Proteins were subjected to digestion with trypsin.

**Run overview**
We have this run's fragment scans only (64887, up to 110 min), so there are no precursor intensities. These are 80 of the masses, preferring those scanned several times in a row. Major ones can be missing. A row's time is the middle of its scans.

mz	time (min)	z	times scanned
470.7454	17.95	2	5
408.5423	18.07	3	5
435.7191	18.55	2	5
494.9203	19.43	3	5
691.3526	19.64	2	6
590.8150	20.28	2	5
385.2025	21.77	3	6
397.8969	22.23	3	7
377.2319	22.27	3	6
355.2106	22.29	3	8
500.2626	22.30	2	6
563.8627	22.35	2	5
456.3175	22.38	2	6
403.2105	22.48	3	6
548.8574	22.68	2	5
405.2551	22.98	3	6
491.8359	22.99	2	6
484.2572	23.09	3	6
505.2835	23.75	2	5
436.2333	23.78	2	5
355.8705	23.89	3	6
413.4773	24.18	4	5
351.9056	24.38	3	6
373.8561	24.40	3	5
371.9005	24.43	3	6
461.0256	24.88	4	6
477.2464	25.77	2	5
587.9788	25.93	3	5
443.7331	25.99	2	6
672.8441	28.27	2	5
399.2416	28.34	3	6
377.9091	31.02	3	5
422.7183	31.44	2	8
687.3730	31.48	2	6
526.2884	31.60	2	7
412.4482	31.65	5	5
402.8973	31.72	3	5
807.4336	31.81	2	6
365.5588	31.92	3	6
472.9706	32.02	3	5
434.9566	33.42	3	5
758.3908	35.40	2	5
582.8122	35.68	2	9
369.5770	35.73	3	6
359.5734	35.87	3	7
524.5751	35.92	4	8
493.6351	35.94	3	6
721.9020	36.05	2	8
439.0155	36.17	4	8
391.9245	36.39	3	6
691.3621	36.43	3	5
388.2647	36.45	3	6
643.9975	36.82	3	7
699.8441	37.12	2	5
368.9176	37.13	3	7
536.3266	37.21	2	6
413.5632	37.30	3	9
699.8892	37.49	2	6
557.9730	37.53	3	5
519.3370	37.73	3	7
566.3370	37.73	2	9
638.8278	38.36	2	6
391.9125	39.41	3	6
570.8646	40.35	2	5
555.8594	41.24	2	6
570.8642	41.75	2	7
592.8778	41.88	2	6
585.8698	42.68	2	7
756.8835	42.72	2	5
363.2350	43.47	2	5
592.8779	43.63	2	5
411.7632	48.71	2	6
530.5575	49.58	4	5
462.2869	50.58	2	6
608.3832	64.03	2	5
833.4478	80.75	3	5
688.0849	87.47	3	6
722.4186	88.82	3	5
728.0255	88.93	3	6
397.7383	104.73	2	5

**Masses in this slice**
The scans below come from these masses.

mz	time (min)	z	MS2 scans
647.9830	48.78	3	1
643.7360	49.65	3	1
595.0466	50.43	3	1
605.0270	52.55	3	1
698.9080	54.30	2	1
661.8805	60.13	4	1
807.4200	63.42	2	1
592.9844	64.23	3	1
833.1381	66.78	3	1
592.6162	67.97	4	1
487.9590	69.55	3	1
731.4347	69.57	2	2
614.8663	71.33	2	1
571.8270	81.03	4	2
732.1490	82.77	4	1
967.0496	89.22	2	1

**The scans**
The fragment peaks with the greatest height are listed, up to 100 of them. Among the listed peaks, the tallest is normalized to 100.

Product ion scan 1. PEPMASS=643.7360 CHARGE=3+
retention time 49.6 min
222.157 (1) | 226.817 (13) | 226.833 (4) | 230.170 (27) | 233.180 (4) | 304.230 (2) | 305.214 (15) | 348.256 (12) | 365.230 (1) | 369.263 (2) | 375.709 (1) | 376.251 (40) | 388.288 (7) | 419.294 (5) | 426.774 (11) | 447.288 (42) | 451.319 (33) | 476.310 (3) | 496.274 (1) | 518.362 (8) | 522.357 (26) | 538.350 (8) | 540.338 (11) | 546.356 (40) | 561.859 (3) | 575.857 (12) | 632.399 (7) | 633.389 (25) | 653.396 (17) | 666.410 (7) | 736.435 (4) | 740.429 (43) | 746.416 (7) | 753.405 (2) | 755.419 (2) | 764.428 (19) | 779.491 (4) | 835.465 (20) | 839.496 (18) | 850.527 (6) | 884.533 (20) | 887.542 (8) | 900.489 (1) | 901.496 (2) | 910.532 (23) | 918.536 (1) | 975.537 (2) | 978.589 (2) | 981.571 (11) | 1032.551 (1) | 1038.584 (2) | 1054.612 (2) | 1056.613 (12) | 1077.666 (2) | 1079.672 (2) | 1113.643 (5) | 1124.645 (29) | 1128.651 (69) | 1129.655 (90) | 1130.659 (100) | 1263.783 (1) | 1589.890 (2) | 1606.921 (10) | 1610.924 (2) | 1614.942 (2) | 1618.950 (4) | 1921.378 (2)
Assignments: 451.319 y1; 305.214 cleaved tag; 575.857 b5^2; 540.338 b4^2; 426.774 b2^2; 538.350 y2; 666.410 y3; 632.399 b6^2; 850.527 y5; 779.491 y4; 476.310 b3^2; 369.263 b1^2; 1077.666 y7; 978.589 y6; 1079.672 b4; 1263.783 b6
Plausible peptides:
* [TMTpro]-K[TMTpro]DVQALQSK[TMTpro] (confidence 90%)
Further peaks fit a co-eluting peptide: [TMTpro]-AAVSMAK[TMTpro] (2+, m/z 643.39): 447.288 b2; 522.357 y2; 546.356 b3; 633.389 b4; 653.396 y3; 740.429 y4; 764.428 b5; 835.465 b6; 839.496 y5; 910.532 y6

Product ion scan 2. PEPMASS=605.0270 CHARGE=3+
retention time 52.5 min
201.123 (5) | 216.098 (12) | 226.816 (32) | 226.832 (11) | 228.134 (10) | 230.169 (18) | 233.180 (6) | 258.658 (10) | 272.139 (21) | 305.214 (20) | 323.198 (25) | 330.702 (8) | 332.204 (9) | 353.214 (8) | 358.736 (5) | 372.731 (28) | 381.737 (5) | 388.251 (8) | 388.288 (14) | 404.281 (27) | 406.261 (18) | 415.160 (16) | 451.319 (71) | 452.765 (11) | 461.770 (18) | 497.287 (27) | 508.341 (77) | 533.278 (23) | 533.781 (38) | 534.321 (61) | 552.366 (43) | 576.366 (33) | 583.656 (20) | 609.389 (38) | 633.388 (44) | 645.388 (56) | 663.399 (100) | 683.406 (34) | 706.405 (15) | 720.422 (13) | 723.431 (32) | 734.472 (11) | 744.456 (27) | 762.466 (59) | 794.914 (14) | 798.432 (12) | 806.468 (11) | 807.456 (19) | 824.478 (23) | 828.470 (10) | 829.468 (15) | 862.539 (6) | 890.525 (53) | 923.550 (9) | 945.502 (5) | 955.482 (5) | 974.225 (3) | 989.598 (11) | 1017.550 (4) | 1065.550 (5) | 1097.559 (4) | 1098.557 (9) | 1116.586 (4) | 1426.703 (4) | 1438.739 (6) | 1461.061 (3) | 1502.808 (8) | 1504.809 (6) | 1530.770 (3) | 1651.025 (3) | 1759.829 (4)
Assignments: 663.399 b4; 508.341 y2; 451.319 y1; 762.466 b5; 645.388 b4-H2O; 890.525 b6; 609.389 y3; 576.366 b3; 723.431 y4; 404.281 b1; 744.456 b5-H2O; 824.478 y5; 305.214 cleaved tag; 807.456 y5-NH3; 706.405 y4-NH3; 216.098 int. TN; 734.472 a5; 806.468 y5-H2O; 989.598 b7; 228.134 int. VQ; 923.550 y6; 353.214 y4-H2O^2; 201.123 int. VT
Plausible peptides:
* [TMTpro]-VTASVQVTNTGK[TMTpro] (confidence 99%)

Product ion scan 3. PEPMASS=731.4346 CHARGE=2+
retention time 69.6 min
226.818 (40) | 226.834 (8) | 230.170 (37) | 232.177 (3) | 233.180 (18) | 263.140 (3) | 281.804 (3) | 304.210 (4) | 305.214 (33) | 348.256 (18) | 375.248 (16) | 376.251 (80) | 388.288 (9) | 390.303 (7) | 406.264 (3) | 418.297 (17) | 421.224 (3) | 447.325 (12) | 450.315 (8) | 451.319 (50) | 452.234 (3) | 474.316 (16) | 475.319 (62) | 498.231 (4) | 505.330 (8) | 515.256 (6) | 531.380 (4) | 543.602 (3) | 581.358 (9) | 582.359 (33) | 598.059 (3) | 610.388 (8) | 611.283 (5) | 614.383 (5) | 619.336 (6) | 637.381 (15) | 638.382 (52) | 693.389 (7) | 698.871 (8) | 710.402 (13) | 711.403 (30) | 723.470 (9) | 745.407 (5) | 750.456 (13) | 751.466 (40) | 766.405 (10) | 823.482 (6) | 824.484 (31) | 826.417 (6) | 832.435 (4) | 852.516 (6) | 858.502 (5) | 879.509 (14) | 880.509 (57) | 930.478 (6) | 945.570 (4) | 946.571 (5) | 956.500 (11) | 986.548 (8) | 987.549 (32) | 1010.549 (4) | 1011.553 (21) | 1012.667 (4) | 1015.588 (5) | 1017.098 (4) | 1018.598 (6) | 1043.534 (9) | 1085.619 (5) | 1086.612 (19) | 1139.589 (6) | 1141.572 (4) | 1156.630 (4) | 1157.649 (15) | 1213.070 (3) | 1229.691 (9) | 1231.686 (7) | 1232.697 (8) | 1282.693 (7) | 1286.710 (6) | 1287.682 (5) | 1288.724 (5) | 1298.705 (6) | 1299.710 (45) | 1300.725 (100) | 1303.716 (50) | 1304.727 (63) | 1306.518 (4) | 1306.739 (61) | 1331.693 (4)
Assignments: 376.251 b1; 475.319 b2; 880.509 b5; 638.382 b3; 451.319 y1; 751.466 b4; 582.359 y2; 305.214 cleaved tag; 987.549 y5; 824.484 y4; 711.403 y3; 1011.553 b6; 1086.612 y6; 348.256 a1; 447.325 a2; 723.470 a4; 610.388 a3; 693.389 y3-H2O; 852.516 a5
Plausible peptides:
* [TMTpro]-AVYLEMK[TMTpro] (confidence 99%)

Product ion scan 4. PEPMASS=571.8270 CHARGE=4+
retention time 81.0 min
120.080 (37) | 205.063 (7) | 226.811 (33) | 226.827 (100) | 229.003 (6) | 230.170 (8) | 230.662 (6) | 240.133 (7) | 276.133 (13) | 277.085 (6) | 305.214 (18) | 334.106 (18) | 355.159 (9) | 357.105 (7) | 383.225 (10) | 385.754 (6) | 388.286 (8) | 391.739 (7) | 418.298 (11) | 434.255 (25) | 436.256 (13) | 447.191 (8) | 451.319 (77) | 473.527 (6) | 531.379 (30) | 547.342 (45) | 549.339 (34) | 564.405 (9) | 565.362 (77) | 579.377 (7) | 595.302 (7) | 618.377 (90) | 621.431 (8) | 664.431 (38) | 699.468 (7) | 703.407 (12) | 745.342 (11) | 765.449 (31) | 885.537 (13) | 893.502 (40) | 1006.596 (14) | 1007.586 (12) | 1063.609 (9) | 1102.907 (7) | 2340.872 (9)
Assignments: 618.377 b3; 451.319 y1; 565.362 y2; 547.342 b2; 893.502 b5; 664.431 y3; 120.080 immonium F; 765.449 b4; 434.255 b1; 305.214 cleaved tag; 334.106 int. GM[Oxidation]E; 1006.596 b6; 276.133 int. FQ; 1063.609 b7; 447.191 int. IGM[Oxidation]E; 205.063 int. GM[Oxidation]; 277.085 int. M[Oxidation]E
Plausible peptides:
* [TMTpro]-ELAFQIGM[Oxidation]EPAIVNK[TMTpro] (confidence 99%)

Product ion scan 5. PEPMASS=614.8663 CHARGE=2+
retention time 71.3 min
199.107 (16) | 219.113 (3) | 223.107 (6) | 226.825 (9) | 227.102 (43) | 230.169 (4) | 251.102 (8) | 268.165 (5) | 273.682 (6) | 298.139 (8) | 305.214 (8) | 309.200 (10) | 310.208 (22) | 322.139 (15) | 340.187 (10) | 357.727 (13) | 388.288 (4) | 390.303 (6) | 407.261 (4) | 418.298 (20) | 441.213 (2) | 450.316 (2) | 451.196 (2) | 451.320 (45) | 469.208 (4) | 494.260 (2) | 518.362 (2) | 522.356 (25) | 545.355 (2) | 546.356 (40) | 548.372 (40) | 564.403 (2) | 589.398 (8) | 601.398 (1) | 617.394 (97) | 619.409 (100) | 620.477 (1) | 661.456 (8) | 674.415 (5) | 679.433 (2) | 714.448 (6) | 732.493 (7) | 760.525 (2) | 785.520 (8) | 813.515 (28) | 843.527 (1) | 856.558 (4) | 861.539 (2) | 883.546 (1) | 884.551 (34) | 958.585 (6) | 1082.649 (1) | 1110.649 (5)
Assignments: 451.320 y1; 548.372 y2; 322.139 b3; 251.102 b2; 661.456 y3; 305.214 cleaved tag; 223.107 a2; 469.208 b4; 760.525 y4; 441.213 a4; 451.196 b4-H2O
Plausible peptides:
* SYAFVLPK[TMTpro] (confidence 99%)

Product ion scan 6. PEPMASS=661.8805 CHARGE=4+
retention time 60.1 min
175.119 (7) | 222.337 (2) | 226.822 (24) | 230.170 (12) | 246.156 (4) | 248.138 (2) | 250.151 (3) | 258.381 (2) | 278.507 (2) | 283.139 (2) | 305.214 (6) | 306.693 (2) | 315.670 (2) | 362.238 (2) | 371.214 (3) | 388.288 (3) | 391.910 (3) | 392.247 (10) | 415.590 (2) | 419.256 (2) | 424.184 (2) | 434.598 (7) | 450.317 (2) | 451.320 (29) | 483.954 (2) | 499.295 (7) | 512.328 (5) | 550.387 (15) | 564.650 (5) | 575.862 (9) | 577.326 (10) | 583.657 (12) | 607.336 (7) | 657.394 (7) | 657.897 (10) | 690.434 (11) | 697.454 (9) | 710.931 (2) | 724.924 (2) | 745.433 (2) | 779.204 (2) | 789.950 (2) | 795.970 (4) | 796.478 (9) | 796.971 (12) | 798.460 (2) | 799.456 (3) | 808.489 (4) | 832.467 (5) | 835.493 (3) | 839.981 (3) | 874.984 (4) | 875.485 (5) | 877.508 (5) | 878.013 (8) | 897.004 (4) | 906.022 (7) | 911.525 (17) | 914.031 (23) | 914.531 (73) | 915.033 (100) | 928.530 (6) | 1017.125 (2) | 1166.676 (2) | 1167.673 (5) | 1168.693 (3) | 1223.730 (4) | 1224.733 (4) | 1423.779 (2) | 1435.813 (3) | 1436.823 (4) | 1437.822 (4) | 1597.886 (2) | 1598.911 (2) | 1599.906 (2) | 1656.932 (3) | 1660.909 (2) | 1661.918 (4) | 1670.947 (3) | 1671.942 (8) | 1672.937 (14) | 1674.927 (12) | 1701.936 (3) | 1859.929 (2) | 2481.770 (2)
Assignments: 451.320 y1; 550.387 y2; 583.657 b11^3; 697.454 y3; 607.336 b12^3; 434.598 b7^3; 499.295 b2; 305.214 cleaved tag; 875.485 b11^2 M+1; 564.650 b10^3; 808.489 y4-NH3; 874.984 b11^2; 371.214 b4^2; 250.151 b2^2; 391.910 b5^3; 724.924 b8^2; 306.693 b3^2; 415.590 b6^3; 362.238 b1
Plausible peptides:
* [TMTpro]-GHLEK[TMTpro]AGFENGAQFVK[TMTpro] (confidence 99%)

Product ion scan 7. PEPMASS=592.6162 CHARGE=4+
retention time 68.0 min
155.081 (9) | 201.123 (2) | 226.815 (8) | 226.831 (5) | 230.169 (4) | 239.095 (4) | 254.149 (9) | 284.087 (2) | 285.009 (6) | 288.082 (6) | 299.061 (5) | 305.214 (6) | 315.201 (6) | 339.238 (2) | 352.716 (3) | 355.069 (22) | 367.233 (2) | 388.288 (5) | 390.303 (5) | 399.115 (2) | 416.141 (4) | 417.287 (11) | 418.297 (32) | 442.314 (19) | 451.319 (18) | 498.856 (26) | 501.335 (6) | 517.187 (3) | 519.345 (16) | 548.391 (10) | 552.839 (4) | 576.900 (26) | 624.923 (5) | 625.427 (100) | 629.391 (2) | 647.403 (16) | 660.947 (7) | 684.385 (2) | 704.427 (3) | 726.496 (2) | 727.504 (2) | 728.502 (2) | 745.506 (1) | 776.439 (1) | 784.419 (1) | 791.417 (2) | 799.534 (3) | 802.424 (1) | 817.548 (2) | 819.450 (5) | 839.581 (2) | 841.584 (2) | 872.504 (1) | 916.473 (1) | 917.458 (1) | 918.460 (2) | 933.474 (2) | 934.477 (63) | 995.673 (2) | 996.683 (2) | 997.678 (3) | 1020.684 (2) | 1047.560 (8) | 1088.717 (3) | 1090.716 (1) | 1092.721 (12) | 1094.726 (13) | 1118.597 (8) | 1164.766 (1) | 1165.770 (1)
Assignments: no ion series assigned
Plausible peptides: no reliable match

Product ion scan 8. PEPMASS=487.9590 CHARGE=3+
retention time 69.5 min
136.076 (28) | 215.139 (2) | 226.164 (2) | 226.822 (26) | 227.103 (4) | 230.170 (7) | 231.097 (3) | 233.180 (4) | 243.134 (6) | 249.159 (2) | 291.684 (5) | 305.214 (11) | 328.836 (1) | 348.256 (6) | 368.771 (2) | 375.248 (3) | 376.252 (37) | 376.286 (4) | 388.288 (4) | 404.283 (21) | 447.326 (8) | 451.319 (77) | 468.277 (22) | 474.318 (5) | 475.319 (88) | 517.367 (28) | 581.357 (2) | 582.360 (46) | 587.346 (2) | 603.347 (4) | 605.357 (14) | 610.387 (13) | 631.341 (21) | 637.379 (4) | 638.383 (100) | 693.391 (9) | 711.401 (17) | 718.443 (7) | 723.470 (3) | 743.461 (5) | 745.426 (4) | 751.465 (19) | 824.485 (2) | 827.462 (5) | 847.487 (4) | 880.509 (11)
The same neutral mass as scan 3, at another charge and at about the same time. Shared peaks include that scan's b2, b3, b4, b5, y1, y2, y3 and y4.
Assignments: 638.383 b3; 475.319 b2; 451.319 y1; 582.360 y2; 376.252 b1; 136.076 immonium Y; 751.465 b4; 711.401 y3; 610.387 a3; 305.214 cleaved tag; 880.509 b5; 693.391 y3-H2O; 447.326 a2; 243.134 int. LE; 348.256 a1; 291.684 y2^2; 723.470 a4; 215.139 int. LE-CO; 824.485 y4; 226.164 y1^2
Plausible peptides:
* [TMTpro]-AVYLEMK[TMTpro] (confidence 99%)

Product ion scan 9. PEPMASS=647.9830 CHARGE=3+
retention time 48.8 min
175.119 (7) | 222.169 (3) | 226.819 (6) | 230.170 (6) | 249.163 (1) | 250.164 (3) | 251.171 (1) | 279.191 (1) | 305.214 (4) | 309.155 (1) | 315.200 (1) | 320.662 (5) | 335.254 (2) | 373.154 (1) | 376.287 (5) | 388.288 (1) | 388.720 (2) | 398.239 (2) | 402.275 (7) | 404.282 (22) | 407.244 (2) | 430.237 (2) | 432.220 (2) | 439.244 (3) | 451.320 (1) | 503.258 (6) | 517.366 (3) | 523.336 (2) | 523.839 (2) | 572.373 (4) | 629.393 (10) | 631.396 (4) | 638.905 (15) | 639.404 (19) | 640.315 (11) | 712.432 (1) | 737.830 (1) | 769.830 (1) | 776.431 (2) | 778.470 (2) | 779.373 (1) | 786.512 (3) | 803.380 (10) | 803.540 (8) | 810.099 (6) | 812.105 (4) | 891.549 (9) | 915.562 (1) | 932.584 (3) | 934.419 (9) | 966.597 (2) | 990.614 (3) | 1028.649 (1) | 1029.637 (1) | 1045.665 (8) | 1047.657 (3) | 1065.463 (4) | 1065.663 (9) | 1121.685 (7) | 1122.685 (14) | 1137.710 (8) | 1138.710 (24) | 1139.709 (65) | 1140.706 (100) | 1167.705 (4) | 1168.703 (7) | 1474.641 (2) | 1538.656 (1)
Assignments: 404.282 b1; 640.315 y5; 803.380 y6; 629.393 b4; 934.419 y7; 175.119 y1; 503.258 y4; 320.662 y5^2; 376.287 a1; 1065.463 y8; 572.373 b3; 305.214 cleaved tag; 432.220 y3; 776.431 b5; 737.830 y13-CH4SO^2; 712.432 b5-CH4SO; 1538.656 y13; 769.830 y13^2; 373.154 int. PAGM[Oxidation]
Plausible peptides:
* [TMTpro]-VPAGM[Oxidation]TMMYHAQER (confidence 99%)

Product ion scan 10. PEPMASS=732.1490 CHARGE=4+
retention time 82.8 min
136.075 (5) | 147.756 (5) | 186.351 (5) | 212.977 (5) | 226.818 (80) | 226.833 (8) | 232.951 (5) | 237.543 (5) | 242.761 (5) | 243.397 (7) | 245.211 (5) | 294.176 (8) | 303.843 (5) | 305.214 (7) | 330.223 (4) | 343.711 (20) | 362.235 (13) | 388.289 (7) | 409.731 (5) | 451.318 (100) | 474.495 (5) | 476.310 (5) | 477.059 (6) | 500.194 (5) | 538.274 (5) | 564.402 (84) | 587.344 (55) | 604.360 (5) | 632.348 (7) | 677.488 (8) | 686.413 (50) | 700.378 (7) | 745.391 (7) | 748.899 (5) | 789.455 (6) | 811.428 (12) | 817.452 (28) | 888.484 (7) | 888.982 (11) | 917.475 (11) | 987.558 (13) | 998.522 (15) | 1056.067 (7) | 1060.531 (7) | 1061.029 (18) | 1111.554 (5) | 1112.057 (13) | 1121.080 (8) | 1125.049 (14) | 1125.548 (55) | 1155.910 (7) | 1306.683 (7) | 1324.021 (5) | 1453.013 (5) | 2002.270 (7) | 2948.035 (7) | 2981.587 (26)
Assignments: 451.318 y1; 564.402 y2; 587.344 b3; 686.413 b4; 817.452 b5; 1061.029 b16^2 M+1; 998.522 y14^2; 1125.049 b17^2; 987.558 b7; 362.235 b1; 888.982 y12^2 M+1; 677.488 y3; 1060.531 b16^2; 305.214 cleaved tag; 888.484 y12^2; 789.455 a5; 500.194 int. PDATD; 136.075 immonium Y
Plausible peptides:
* [TMTpro]-GPQVMLGYWQRPDATDEIIK[TMTpro] (confidence 99%)

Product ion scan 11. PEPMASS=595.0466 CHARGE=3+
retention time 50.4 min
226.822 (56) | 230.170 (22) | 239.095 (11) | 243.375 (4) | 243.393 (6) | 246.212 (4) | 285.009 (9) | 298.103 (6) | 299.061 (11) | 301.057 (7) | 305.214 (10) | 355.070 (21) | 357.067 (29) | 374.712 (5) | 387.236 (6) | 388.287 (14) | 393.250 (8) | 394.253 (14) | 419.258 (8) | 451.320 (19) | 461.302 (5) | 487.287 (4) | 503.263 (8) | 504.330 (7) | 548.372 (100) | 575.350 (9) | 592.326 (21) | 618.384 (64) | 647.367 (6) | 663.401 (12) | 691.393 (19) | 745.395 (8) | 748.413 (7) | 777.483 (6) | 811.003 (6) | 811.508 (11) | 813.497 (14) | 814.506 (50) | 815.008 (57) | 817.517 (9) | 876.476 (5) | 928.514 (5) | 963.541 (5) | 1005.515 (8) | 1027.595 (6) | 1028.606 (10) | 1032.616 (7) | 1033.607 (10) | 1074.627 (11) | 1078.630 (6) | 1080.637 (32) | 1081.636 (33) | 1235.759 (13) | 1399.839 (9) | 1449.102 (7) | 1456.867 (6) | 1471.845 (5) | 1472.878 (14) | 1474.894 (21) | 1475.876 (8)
Assignments: 548.372 y2; 618.384 b6^2; 451.320 y1; 1235.759 b6; 663.401 y3; 305.214 cleaved tag; 575.350 b3; 419.258 b1; 504.330 b4^2
Plausible peptides:
* [TMTpro]-NGVK[TMTpro]IDPK[TMTpro] (confidence 90%)

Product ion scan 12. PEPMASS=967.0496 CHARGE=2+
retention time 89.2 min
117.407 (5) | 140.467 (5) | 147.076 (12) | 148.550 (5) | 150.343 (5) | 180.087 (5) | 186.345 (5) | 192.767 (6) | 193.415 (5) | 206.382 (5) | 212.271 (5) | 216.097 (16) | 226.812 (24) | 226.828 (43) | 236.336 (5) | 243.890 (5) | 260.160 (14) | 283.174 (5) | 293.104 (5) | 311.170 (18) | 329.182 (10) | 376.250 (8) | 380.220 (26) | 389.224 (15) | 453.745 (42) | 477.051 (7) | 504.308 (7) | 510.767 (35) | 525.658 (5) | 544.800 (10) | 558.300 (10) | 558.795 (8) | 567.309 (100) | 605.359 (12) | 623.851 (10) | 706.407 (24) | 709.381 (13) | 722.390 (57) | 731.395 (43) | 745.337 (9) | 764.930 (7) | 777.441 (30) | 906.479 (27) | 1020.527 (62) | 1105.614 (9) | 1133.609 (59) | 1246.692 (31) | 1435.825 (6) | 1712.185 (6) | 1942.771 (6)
Assignments: 1020.527 b7; 1133.609 b8; 1246.692 b9; 777.441 b5; 906.479 b6; 706.407 b4; 311.170 int. INT-H2O; 260.160 y2; 605.359 b3; 147.076 y1; 329.182 int. INT; 1105.614 a8; 376.250 b1; 504.308 b2
Plausible peptides:
* [TMTpro]-AQTTAENIINTLVIQ (confidence 99%)

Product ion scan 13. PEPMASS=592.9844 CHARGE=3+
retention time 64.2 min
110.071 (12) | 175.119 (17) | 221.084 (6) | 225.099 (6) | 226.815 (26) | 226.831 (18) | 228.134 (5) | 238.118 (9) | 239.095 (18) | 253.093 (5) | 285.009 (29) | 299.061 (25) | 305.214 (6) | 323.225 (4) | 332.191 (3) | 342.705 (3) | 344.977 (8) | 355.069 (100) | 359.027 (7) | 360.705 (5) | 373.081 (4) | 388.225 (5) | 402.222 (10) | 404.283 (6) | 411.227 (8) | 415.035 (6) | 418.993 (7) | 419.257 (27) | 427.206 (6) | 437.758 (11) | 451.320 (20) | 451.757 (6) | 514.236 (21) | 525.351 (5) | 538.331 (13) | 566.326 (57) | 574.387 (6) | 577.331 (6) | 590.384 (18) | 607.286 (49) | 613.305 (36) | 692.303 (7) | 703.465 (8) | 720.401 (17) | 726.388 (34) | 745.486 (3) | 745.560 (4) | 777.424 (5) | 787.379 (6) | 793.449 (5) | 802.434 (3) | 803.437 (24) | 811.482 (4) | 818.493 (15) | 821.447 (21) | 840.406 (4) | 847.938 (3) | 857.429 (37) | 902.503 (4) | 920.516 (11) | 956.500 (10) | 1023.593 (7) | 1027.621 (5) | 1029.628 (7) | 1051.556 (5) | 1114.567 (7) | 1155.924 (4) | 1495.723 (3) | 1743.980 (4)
Assignments: 566.326 b2; 857.429 y7; 613.305 y5; 726.388 y6; 419.257 b1; 803.437 b5-H2O; 821.447 b5; 514.236 y4; 175.119 y1; 720.401 b4; 538.331 a2; 110.071 immonium H; 920.516 b6; 956.500 y8; 1114.567 y10; 305.214 cleaved tag; 427.206 y3; 793.449 a5; 1051.556 b7; 902.503 b6-H2O; 840.406 y7-NH3
Plausible peptides:
* [TMTpro]-NFPGTVMIVSHDR (confidence 75%)
* [TMTpro]-NFPGTVMLVSHDR (confidence 25%)
The sequence fits with Ile and with Leu.

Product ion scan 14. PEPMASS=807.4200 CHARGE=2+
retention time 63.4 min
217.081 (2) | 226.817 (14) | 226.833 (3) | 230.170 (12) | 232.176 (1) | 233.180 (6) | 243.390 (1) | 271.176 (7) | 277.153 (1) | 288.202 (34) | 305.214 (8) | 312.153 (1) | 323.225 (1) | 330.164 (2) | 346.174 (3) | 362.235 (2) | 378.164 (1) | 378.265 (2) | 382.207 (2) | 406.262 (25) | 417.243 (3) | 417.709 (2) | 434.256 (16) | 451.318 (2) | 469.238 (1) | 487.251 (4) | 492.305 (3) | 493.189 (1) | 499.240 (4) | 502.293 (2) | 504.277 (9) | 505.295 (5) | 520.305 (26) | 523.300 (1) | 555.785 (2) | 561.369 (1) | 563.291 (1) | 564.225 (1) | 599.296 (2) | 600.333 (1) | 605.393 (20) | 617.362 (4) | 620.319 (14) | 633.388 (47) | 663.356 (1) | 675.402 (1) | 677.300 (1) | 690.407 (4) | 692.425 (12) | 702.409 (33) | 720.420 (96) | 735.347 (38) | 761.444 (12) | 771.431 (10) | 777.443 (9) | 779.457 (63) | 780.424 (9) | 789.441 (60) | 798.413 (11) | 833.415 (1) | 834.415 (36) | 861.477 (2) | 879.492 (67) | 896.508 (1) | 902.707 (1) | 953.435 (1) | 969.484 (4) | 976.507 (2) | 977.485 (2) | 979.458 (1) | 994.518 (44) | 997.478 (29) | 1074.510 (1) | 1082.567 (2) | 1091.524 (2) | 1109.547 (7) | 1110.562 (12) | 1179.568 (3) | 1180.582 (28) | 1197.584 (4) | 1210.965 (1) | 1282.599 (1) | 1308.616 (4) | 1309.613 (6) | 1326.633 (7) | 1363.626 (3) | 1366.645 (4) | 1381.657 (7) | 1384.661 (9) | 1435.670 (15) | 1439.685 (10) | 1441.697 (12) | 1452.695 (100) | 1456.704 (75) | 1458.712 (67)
Assignments: 879.492 y7; 994.518 y8; 735.347 b4; 834.415 b5; 288.202 y2; 997.478 b6; 1180.582 y10; 406.262 a1; 434.256 b1; 620.319 b3; 1110.562 b7; 798.413 precursor-H2O^2; 780.424 y6; 504.277 y4; 305.214 cleaved tag; 271.176 y2-NH3; 1326.633 b9; 1109.547 y9; 1309.613 b9-H2O M+1; 505.295 b2; 617.362 y5; 969.484 a6; 487.251 y4-NH3; 1308.616 b9-H2O; 1197.584 b8; 417.243 y3; 382.207 y6-NH3^2; 976.507 y8-H2O; 861.477 y7-H2O; 977.485 y8-NH3; 330.164 int. ISE; 1082.567 a7; 378.164 int. DVY; 493.189 int. DDVY; 600.333 y5-NH3; 312.153 int. ISE-H2O
Plausible peptides:
* [TMTpro]-EADDVYISELR (confidence 99%)

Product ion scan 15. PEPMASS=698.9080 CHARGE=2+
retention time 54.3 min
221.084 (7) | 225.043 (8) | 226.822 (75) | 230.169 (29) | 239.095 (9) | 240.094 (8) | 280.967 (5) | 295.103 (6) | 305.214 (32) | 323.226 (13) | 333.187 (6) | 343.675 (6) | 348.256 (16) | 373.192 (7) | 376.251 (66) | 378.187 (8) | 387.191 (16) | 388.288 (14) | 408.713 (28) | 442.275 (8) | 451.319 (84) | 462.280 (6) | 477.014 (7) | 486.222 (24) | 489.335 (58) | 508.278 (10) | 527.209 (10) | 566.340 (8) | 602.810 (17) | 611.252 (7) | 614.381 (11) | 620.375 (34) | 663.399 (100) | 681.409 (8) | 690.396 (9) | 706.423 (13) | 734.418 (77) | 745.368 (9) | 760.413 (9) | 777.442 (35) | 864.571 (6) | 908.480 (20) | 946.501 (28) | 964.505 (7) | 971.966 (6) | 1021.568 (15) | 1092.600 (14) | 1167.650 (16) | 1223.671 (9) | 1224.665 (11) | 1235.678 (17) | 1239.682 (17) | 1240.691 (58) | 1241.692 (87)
Assignments: 663.399 y3; 451.319 y1; 734.418 b4; 376.251 b1; 489.335 b2; 777.442 y4; 620.375 b3; 305.214 cleaved tag; 946.501 b6; 908.480 y5; 348.256 a1; 1021.568 y6; 706.423 a4; 690.396 precursor-NH3^2; 760.413 y4-NH3
Plausible peptides:
* [TMTpro]-ALMNPDK[TMTpro] (confidence 99%)

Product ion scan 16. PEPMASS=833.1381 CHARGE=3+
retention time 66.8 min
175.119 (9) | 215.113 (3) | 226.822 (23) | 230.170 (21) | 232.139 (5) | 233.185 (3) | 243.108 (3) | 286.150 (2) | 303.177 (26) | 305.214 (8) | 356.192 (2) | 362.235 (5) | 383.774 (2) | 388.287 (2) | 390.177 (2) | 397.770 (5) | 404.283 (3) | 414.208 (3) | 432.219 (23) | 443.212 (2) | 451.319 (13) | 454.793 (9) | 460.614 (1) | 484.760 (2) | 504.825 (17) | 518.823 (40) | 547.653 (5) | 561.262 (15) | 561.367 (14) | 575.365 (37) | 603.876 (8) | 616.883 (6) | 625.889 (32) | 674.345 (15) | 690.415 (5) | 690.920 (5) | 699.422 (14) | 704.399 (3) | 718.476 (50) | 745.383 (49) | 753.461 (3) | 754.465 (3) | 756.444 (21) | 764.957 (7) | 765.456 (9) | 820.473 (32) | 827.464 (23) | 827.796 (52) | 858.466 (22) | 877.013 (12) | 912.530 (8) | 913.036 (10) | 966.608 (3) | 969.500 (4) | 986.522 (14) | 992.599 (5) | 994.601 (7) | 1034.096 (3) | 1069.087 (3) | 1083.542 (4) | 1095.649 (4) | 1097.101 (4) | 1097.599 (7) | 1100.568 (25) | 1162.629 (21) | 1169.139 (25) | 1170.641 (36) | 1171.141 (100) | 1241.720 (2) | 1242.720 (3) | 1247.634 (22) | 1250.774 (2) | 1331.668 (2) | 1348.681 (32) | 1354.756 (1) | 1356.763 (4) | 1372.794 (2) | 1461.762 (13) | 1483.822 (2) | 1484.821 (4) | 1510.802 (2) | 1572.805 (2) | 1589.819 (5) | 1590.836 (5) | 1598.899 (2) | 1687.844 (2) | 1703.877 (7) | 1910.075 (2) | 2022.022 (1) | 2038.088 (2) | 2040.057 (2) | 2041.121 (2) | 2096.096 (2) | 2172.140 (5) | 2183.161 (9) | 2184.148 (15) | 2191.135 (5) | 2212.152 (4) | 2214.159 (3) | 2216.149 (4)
Assignments: 827.796 precursor-NH3^3 M+1; 745.383 y7; 518.823 b4^2; 575.365 b5^2; 820.473 b9^2; 1348.681 y12; 625.889 b6^2; 303.177 y3; 1100.568 y10; 827.464 precursor-NH3^3; 432.219 y4; 1247.634 y11; 858.466 y8; 756.444 b8^2; 674.345 y6; 561.262 y5; 986.522 y9; 699.422 b7^2; 1461.762 y13; 877.013 b10^2; 913.036 b11^2 M+1; 175.119 y1; 454.793 b3^2; 305.214 cleaved tag; 912.530 b11^2; 1703.877 y15; 616.883 b6-H2O^2; 690.920 b7-H2O^2 M+1; 690.415 b7-H2O^2; 232.139 y2; 1589.819 y14; 362.235 b1; 397.770 b2^2; 1083.542 y10-NH3; 969.500 y9-NH3; 215.113 y2-NH3; 414.208 y4-H2O; 243.108 int. NQ; 1572.805 y14-NH3; 286.150 y3-NH3; 390.177 int. FNQ; 1250.774 b6; 484.760 y9-H2O^2; 356.192 int. NQL; 443.212 int. ALEE
Plausible peptides:
* [TMTpro]-GK[TMTpro]NQLTFNQIALEEAGR (confidence 99%)

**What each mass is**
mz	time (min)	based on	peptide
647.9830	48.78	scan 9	[TMTpro]-VPAGM[Oxidation]TMMYHAQER
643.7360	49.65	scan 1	[TMTpro]-K[TMTpro]DVQALQSK[TMTpro]
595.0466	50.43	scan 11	[TMTpro]-NGVK[TMTpro]IDPK[TMTpro]
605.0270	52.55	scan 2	[TMTpro]-VTASVQVTNTGK[TMTpro]
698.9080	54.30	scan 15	[TMTpro]-ALMNPDK[TMTpro]
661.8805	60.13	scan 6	[TMTpro]-GHLEK[TMTpro]AGFENGAQFVK[TMTpro]
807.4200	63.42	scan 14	[TMTpro]-EADDVYISELR
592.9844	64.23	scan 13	[TMTpro]-NFPGTVMIVSHDR (I or L uncertain)
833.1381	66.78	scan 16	[TMTpro]-GK[TMTpro]NQLTFNQIALEEAGR
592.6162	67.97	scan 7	unassigned
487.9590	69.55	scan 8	[TMTpro]-AVYLEMK[TMTpro]
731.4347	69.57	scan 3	[TMTpro]-AVYLEMK[TMTpro]
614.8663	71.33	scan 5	SYAFVLPK[TMTpro]
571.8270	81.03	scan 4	[TMTpro]-ELAFQIGM[Oxidation]EPAIVNK[TMTpro]
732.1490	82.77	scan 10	[TMTpro]-GPQVMLGYWQRPDATDEIIK[TMTpro]
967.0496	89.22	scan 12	[TMTpro]-AQTTAENIINTLVIQ